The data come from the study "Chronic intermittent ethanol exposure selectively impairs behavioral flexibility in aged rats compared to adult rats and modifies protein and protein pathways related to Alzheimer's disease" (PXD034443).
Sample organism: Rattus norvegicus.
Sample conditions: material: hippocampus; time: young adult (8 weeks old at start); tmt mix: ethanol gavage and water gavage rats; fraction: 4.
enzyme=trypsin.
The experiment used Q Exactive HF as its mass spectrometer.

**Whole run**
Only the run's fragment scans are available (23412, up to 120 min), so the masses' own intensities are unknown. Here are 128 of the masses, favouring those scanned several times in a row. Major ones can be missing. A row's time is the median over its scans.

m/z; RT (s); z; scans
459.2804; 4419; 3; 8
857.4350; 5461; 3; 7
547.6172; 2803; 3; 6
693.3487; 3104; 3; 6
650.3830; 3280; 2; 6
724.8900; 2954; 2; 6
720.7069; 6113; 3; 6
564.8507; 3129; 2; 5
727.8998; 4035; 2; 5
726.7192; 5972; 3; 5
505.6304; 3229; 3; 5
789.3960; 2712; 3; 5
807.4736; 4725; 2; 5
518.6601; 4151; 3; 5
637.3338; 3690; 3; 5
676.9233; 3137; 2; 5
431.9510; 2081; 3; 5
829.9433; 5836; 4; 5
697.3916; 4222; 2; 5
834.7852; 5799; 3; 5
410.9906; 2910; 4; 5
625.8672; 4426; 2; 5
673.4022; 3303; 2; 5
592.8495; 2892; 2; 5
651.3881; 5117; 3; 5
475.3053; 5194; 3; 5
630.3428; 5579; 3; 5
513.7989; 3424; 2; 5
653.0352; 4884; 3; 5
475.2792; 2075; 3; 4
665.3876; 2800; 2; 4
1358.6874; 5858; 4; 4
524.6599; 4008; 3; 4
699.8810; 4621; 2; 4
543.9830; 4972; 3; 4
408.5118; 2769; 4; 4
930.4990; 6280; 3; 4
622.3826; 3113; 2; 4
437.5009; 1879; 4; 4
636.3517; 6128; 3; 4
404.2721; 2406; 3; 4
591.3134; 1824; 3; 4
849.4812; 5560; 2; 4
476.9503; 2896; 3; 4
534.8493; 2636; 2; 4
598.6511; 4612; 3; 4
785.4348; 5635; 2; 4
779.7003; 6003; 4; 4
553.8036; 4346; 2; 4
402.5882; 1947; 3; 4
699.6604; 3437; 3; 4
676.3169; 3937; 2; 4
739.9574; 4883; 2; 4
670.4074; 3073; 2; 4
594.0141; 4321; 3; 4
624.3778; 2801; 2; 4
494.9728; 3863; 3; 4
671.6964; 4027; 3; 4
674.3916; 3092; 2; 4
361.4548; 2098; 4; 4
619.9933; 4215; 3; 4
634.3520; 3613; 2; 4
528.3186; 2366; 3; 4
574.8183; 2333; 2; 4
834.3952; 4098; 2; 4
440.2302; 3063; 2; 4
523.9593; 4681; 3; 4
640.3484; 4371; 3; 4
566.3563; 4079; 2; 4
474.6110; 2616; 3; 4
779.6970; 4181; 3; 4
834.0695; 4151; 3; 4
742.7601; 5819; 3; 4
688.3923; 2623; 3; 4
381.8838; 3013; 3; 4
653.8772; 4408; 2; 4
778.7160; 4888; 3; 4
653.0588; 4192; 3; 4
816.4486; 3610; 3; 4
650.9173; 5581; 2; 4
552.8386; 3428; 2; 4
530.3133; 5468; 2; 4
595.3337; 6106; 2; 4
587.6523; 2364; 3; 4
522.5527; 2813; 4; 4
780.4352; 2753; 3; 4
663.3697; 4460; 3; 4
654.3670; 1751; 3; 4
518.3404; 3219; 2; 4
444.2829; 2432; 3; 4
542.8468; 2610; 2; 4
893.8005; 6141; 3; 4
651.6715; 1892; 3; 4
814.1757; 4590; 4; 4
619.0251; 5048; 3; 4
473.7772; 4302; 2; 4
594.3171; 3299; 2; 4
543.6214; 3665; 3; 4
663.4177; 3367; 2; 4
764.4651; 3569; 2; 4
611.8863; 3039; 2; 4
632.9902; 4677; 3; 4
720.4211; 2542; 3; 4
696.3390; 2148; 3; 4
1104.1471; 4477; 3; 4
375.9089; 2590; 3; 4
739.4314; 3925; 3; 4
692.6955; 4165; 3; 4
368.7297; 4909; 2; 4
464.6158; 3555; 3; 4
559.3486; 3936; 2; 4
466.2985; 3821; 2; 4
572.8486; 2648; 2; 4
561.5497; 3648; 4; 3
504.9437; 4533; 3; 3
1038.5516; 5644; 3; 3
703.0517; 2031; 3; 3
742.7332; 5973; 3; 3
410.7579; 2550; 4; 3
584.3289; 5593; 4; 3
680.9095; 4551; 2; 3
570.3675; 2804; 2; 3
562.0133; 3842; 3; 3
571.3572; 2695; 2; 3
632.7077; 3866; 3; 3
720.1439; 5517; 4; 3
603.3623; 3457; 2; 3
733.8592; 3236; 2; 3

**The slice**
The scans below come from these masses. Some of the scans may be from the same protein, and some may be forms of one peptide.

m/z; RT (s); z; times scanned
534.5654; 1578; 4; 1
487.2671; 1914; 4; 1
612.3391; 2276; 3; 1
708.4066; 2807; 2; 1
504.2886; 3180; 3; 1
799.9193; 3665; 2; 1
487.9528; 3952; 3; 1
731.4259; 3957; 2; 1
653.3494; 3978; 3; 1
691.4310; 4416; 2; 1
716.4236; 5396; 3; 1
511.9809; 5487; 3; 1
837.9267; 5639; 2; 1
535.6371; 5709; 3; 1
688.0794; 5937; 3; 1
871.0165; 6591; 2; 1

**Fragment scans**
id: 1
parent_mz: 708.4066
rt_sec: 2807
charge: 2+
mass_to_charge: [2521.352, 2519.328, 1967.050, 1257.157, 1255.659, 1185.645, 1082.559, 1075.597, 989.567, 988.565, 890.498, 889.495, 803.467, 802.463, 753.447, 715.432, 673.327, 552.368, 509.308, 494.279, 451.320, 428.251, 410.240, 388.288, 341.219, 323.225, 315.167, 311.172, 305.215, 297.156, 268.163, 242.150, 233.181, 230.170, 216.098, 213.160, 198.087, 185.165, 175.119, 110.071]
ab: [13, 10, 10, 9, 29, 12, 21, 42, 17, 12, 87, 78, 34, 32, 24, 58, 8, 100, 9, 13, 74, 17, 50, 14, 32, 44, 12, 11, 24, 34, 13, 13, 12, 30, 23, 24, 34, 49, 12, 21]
Peak identities: 552.368: y2, 890.498: y5 13C, 889.495: y5, 451.320: y1, 715.432: y3, 410.240: b4-18, 185.165: a2, 1075.597: y7, 198.087: internal QS-18, 297.156: internal QSV-18, 802.463: y4, 341.219: b3, 213.160: b2, 305.215: whole tag, 216.098: internal QS, 428.251: b4, 242.150: internal IQ, 988.565: y6, 315.167: internal QSV, 1185.645: y8-18, 509.308: b5-18
Sequence: VIQSVSSYTK(+304.21) (99%)
From: Auxilin (Dnajc6, A0A8I6AMT9)

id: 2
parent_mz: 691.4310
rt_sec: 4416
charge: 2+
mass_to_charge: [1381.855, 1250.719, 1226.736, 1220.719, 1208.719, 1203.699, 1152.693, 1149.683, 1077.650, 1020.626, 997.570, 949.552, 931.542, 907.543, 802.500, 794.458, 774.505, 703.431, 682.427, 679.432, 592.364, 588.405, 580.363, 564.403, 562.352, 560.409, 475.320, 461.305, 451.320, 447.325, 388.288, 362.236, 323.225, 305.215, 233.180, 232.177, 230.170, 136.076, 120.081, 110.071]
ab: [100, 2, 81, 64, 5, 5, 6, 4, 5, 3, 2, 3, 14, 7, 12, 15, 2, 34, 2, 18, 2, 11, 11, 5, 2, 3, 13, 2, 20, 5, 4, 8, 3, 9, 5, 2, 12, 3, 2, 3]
Peak identities: 1381.855: parent, 703.431: b4, 451.320: y1, 679.432: y3, 794.458: y4, 931.542: b6, 475.320: b2, 802.500: b5, 580.363: y2, 588.405: b3, 305.215: whole tag, 362.236: b1, 907.543: y5, 447.325: a2, 1020.626: y6, 560.409: a3, 682.427: parent-18^2+, 562.352: y2-18, 774.505: a5
Sequence: (+304.21)-GLLDVEK(+304.21) (70%); (+304.21)-GLIDVEK(+304.21) (25%)
These differ only by I and L, which have the same mass.
From: Guanylate cyclase soluble subunit beta-1 (Gucy1b1, P20595) (or a close relative)

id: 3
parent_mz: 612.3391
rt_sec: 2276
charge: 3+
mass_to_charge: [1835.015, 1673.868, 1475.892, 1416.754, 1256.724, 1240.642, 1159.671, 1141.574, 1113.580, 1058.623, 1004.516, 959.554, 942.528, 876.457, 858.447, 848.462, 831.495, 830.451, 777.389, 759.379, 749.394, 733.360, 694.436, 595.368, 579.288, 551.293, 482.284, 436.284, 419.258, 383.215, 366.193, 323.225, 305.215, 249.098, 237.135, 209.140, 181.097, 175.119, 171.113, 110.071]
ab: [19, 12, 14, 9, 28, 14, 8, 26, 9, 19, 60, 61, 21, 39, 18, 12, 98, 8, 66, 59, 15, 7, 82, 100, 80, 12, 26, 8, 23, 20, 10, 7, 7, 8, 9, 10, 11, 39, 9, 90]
Peak identities: 595.368: y5, 831.495: y7, 110.071: immonium H, 694.436: y6, 579.288: b2, 777.389: b4, 959.554: y8, 1004.516: b6, 759.379: b4-18, 175.119: y1, 876.457: b5, 1256.724: y11, 1141.574: b7, 482.284: y4, 419.258: b1, 942.528: y8-17, 383.215: y3, 1835.015: parent, 1058.623: y9, 858.447: b5-18, 749.394: a4, 1240.642: b8, 551.293: a2, 848.462: a5, 209.140: internal HV-28, 1113.580: a7, 1416.754: y12, 237.135: internal HV, 171.113: internal VA, 1159.671: y10, 305.215: whole tag
Sequence: (+304.21)-NC(+57.02)PTVQHVLVAHR (99%)
From: Acetyl-coenzyme A synthetase (Acss1, D3ZZN3)

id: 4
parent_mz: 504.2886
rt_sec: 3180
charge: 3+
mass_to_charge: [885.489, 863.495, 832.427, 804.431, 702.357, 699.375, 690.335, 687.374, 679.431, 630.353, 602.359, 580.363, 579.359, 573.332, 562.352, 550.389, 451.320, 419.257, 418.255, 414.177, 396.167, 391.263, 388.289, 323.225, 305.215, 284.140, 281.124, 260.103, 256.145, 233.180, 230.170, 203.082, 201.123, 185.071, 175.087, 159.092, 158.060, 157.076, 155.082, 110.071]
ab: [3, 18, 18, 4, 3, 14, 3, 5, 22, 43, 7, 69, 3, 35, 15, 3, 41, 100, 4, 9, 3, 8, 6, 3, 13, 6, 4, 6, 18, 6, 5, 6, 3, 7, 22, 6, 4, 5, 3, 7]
Peak identities: no ion series assigned
Sequence: unassigned

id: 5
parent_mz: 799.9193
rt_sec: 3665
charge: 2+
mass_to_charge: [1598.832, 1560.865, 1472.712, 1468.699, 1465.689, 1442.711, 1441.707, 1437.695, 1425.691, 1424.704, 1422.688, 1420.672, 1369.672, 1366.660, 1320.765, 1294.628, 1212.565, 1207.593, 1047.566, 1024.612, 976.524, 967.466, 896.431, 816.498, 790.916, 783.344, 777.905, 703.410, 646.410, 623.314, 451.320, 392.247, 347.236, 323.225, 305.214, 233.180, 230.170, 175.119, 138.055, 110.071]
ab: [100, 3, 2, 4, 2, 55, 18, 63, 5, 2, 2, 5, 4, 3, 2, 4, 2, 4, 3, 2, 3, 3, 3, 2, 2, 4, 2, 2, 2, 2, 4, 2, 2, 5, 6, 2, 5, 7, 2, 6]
Peak identities: 1598.832: parent, 175.119: y1, 305.214: whole tag, 1207.593: y11, 783.344: b4, 1047.566: y10, 896.431: b5, 967.466: b6, 976.524: y9, 703.410: y7, 790.916: parent-18^2+, 392.247: b1, 1212.565: b9, 623.314: b3, 816.498: y8
Sequence: (+304.21)-SC(+57.02)AC(+57.02)LATGSVLR (90%)
From: Protein deacetylase HDAC6 (Hdac6, A0A8I6GM68)

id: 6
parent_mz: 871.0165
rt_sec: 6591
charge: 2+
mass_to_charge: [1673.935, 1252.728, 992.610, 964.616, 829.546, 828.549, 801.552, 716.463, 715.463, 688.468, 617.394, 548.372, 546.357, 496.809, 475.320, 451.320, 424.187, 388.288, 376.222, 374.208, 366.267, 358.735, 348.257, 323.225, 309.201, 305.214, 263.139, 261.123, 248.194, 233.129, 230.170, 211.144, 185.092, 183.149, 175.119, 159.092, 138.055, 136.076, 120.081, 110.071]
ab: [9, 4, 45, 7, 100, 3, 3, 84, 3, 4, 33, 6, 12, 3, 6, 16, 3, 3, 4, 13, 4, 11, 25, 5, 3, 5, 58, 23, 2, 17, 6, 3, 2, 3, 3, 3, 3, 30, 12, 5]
Peak identities: 829.546: b6, 716.463: b5, 263.139: y2, 992.610: b7, 617.394: b4, 136.076: immonium Y, 261.123: internal YP, 233.129: internal YP-28, 374.208: internal IYP, 120.081: immonium F, 546.357: b3, 964.616: a7, 475.320: b2, 305.214: whole tag, 688.468: a5, 1252.728: b9, 376.222: y3, 424.187: internal YPY, 183.149: internal LP-28, 211.144: internal LP, 801.552: a6
Sequence: (+304.21)-GLAAVIYPYLLPF (99%)
From: E3 ubiquitin-protein ligase listerin (Ltn1, F1M9Q3)

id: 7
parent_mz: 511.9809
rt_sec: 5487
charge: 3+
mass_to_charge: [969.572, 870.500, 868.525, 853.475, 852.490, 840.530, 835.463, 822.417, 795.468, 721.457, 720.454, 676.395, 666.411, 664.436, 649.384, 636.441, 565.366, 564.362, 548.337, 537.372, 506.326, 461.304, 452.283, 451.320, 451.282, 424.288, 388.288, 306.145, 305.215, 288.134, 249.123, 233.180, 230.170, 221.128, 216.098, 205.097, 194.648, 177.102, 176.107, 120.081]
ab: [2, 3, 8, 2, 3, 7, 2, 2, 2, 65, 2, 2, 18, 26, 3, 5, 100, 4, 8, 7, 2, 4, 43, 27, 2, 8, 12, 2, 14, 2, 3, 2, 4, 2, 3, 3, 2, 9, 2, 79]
Peak identities: 565.366: b2, 120.081: immonium F, 721.457: b4, 452.283: b1, 451.320: y1, 664.436: b3, 666.411: y3, 305.215: whole tag, 177.102: internal GF-28, 548.337: y2-17, 424.288: a1, 868.525: b5, 537.372: a2, 840.530: a5, 636.441: a3, 649.384: y3-17, 870.500: y5, 205.097: internal GF, 852.490: y5-18, 216.098: internal TN, 249.123: internal FT, 306.145: internal GFT, 221.128: internal FT-28, 288.134: internal GFT-18, 795.468: y4-18, 853.475: y5-17, 969.572: b6
Sequence: (+304.21)-FLVGFTNK(+304.21) (99%)
From: Translocon-associated protein subunit alpha (Ssr1, Q7TPJ0)

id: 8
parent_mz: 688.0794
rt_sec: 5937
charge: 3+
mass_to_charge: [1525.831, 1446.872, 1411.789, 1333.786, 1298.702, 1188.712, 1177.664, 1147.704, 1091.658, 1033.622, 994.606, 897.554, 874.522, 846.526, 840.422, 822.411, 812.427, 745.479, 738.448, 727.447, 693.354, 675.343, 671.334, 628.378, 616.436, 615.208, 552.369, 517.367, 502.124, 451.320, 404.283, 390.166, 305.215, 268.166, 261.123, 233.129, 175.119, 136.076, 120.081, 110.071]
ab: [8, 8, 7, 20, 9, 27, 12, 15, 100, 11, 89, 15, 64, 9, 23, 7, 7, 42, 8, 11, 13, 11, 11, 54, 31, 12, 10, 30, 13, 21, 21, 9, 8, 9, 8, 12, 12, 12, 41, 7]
Peak identities: 1091.658: y11, 994.606: y10, 874.522: b5, 628.378: y6, 745.479: b4, 616.436: b3, 517.367: b2, 1188.712: y12, 404.283: b1, 897.554: y9, 175.119: y1, 727.447: y7, 846.526: a5, 268.166: internal PGL, 305.215: whole tag
Sequence: (+304.21)-VLVEEPPPGLVPGVSIR (99%)
From: ATP-binding cassette sub-family A member 7 (Abca7, Q7TNJ2)

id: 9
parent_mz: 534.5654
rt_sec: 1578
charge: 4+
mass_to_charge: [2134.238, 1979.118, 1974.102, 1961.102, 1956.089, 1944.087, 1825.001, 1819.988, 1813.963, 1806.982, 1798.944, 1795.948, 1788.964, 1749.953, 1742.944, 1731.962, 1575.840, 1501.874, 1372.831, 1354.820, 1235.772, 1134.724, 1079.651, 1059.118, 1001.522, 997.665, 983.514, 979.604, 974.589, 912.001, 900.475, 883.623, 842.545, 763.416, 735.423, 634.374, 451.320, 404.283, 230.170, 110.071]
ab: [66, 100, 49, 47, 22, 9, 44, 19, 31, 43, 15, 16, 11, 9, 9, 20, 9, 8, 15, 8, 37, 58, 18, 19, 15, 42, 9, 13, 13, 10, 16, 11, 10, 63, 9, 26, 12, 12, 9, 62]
Peak identities: 763.416: b4, 110.071: immonium H, 1134.724: y4, 997.665: y3, 1235.772: y5, 634.374: b3, 1731.962: y9, 900.475: b5, 1001.522: b6, 1372.831: y6, 451.320: y1, 404.283: b1, 883.623: y2, 735.423: a4, 983.514: b6-18, 1354.820: y6-18, 1501.874: y7
Sequence: (+304.21)-VTEEHTHNK(+304.21)K(+304.21) (99%)
From: TNF alpha induced protein 8 like 3 (Tnfaip8l3, F1LX20)

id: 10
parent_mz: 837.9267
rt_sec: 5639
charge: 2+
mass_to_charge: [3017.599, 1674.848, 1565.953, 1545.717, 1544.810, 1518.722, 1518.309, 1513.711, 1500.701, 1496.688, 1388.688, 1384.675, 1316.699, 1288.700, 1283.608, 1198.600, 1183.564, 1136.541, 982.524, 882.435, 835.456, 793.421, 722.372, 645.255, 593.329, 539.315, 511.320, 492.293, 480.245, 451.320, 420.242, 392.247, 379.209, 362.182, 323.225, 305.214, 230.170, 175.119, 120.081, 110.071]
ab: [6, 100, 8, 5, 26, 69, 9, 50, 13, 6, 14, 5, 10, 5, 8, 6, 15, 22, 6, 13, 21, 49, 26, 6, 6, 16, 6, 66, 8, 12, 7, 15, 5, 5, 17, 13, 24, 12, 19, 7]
Peak identities: 1674.848: parent, 492.293: y4, 793.421: y7, 1136.541: y10, 120.081: immonium F, 539.315: b2, 392.247: b1, 1183.564: b8, 882.435: b5, 305.214: whole tag, 175.119: y1, 1283.608: y11, 645.255: internal PMDSVD, 511.320: a2, 362.182: y3-17, 379.209: y3
Sequence: (+304.21)-SFPMDSVDIGFR (99%)
From: Auxilin (Dnajc6, A0A8I6AMT9)

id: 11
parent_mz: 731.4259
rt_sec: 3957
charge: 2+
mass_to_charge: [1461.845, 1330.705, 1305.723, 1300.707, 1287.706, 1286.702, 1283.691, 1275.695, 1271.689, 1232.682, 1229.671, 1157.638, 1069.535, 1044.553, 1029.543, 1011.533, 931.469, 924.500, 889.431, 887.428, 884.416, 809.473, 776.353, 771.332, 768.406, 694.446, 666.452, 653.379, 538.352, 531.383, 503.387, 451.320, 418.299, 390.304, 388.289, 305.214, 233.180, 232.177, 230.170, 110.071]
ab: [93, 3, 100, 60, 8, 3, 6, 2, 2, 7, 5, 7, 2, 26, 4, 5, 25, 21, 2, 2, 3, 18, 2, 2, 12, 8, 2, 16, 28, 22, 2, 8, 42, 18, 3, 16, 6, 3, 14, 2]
Peak identities: 1461.845: parent, 418.299: b1, 538.352: y2, 1044.553: y6, 931.469: y5, 531.383: b2, 924.500: b5, 809.473: b4, 390.304: a1, 653.379: y3, 305.214: whole tag, 768.406: y4, 451.320: y1, 694.446: b3, 1011.533: b6, 666.452: a3, 503.387: a2
Sequence: (+304.21)-IIYDDSK(+304.21) (99%)
From: Guanylate cyclase soluble subunit beta-1 (Gucy1b1, P20595)

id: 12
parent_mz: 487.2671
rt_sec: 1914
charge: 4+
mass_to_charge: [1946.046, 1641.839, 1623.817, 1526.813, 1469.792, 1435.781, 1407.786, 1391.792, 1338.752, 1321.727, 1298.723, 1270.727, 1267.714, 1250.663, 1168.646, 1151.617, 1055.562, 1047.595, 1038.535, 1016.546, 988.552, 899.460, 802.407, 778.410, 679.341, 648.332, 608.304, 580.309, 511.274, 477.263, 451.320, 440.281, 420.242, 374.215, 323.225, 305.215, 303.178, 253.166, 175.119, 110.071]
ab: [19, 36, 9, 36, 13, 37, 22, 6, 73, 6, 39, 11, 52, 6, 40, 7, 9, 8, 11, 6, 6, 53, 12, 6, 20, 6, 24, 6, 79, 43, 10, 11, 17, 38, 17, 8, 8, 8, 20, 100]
Peak identities: 110.071: immonium H, 511.274: y4, 1338.752: y12, 899.460: y8, 1267.714: y11, 477.263: b2, 1168.646: y10, 1298.723: b10, 374.215: y3, 1435.781: b11, 1526.813: y14, 608.304: b3, 1407.786: a11, 679.341: b4, 175.119: y1, 1946.046: parent, 420.242: b1, 1469.792: y13, 802.407: y7, 1270.727: a10, 1038.535: y9-17, 1055.562: y9, 305.215: whole tag, 1047.595: b7, 303.178: y2, 1151.617: y10-17, 580.309: a3, 778.410: b5, 1321.727: y12-17, 648.332: y5
Sequence: (+304.21)-N(+0.98)GMAVIRPPGHHAQR (99%)
From: Protein deacetylase HDAC6 (Hdac6, A0A8I6GM68)

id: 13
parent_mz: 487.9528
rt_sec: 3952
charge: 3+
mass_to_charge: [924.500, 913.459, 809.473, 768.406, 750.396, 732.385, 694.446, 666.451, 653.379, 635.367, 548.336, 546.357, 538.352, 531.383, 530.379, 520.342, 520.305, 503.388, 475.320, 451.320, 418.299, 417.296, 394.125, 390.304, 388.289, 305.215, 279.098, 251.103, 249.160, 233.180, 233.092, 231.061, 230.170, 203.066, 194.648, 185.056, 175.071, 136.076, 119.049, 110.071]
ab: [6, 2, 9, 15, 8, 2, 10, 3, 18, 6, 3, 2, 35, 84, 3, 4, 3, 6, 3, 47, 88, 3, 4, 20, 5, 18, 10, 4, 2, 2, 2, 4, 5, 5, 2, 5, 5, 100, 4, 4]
The same neutral mass as scan 11, in a different charge state and at about the same time. Shared peaks include that scan's b2, b3, b4, b5, y1, y2, y3 and y4.
Peak identities: 136.076: immonium Y, 418.299: b1, 531.383: b2, 451.320: y1, 538.352: y2, 390.304: a1, 653.379: y3, 305.215: whole tag, 768.406: y4, 279.098: internal YD, 694.446: b3, 809.473: b4, 750.396: y4-18, 635.367: y3-18, 503.388: a2, 924.500: b5, 203.066: internal DS, 185.056: internal DS-18, 175.071: internal DS-28, 520.342: y2-18, 394.125: internal YDD, 251.103: internal YD-28, 231.061: internal DD, 666.451: a3, 913.459: y5-18
Sequence: (+304.21)-IIYDDSK(+304.21) (99%)
From: Guanylate cyclase soluble subunit beta-1 (Gucy1b1, P20595)

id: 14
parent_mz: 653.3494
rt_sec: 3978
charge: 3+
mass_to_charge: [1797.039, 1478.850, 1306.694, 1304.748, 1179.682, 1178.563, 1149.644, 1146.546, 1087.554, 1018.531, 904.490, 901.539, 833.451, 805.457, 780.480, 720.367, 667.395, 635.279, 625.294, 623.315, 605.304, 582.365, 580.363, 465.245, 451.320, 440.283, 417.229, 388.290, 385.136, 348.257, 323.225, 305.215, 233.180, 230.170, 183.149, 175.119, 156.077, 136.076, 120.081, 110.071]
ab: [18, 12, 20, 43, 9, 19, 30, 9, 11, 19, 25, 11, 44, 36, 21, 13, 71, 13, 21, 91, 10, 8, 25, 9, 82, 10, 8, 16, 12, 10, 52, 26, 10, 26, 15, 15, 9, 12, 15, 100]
Peak identities: 623.315: b3, 451.320: y1, 667.395: y3, 833.451: b5, 805.457: a5, 305.215: whole tag, 904.490: b6, 580.363: y2, 780.480: y4, 1178.563: b8, 1018.531: b7, 720.367: b4, 605.304: b3-18, 465.245: b1
Sequence: (+304.21)-C(+57.02)TGPIANC(+57.02)LSEK(+304.21) (99%)
From: E3 ubiquitin-protein ligase CBL-B (Cblb, Q8K4S7)

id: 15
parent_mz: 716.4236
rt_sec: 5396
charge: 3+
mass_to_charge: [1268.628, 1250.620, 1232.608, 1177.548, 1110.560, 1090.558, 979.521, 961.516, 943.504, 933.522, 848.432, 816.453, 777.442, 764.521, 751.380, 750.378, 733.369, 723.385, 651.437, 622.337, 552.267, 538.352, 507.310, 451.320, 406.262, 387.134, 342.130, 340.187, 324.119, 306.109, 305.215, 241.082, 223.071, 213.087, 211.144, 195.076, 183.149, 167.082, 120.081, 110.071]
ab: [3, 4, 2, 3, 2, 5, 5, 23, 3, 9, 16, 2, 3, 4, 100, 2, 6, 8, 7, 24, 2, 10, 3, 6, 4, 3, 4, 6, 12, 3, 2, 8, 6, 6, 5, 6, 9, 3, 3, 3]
Peak identities: 451.320: y1, 406.262: a1, 777.442: b4, 110.071: immonium H, 305.215: whole tag
Sequence: (+304.21)-EEITTVLQDHLLK(+304.21) (60%)
From: E3 ubiquitin-protein ligase listerin (Ltn1, F1M9Q3), if the peptide is right

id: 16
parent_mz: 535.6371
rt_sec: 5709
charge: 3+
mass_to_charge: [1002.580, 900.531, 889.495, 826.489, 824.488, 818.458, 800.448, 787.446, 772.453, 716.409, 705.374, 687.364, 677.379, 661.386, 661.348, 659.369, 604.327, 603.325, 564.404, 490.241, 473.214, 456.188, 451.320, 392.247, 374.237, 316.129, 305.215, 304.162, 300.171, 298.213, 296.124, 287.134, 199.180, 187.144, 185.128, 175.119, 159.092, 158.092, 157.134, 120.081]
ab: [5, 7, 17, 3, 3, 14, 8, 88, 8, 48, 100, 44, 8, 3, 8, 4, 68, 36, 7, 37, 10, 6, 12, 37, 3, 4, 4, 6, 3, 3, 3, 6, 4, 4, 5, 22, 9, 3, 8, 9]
Peak identities: 705.374: b4, 787.446: y6, 604.327: b3, 716.409: y5, 687.364: b4-18, 490.241: y3, 392.247: b1, 603.325: y4, 175.119: y1, 889.495: b6, 818.458: b5, 473.214: y3-17, 159.092: immonium W, 677.379: a4, 800.448: b5-18, 157.134: internal IA-28, 900.531: y7, 304.162: y2, 287.134: y2-17, 185.128: internal IA, 1002.580: b7, 305.215: whole tag, 316.129: internal WE, 298.213: internal IAL, 158.092: y1-17, 300.171: internal IW
Sequence: (+304.21)-SPDTIALIWER (99%)
From: Acetyl-coenzyme A synthetase (Acss1, D3ZZN3)

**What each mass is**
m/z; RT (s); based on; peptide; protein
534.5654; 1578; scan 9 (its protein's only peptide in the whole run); (+304.21)-VTEEHTHNK(+304.21)K(+304.21); Tnfaip8l3 (rests on one peptide)
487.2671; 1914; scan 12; (+304.21)-N(+0.98)GMAVIRPPGHHAQR; Hdac6
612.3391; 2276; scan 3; (+304.21)-NC(+57.02)PTVQHVLVAHR; Acss1
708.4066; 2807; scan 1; VIQSVSSYTK(+304.21); Dnajc6
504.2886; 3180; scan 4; unlabelled; -
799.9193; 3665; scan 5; (+304.21)-SC(+57.02)AC(+57.02)LATGSVLR; Hdac6
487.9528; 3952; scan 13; (+304.21)-IIYDDSK(+304.21); Gucy1b1
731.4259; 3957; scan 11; (+304.21)-IIYDDSK(+304.21); Gucy1b1
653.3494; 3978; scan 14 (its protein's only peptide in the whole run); (+304.21)-C(+57.02)TGPIANC(+57.02)LSEK(+304.21); Cblb (rests on one peptide)
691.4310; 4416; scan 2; (+304.21)-GLLDVEK(+304.21) (I or L uncertain); Gucy1b1 (or a close relative)
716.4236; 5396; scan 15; (+304.21)-EEITTVLQDHLLK(+304.21) (uncertain); Ltn1, if the peptide is right
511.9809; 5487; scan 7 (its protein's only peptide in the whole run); (+304.21)-FLVGFTNK(+304.21); Ssr1 (rests on one peptide)
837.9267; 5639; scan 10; (+304.21)-SFPMDSVDIGFR; Dnajc6
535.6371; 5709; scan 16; (+304.21)-SPDTIALIWER; Acss1
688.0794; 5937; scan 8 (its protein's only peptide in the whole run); (+304.21)-VLVEEPPPGLVPGVSIR; Abca7 (rests on one peptide)
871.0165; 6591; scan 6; (+304.21)-GLAAVIYPYLLPF; Ltn1

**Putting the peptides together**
- Scans 1 and 10: 2 peptides of Auxilin (Dnajc6, A0A8I6AMT9). These scans cover residues 107-116 and 132-143 of its 968 residues.
- Scans 2, 11 and 13: 2 peptides of Guanylate cyclase soluble subunit beta-1 (Gucy1b1, P20595). These scans cover residues 41-47 and 283-289 of its 619 residues. 1 of the peptides could also come from a close relative.
- Scans 3 and 16: 2 peptides of Acetyl-coenzyme A synthetase (Acss1, D3ZZN3). These scans cover residues 115-125 and 234-246 of its 682 residues.
- Scans 5 and 12: 2 peptides of Protein deacetylase HDAC6 (Hdac6, A0A8I6GM68). These scans cover residues 181-192 and 204-218 of its 1183 residues.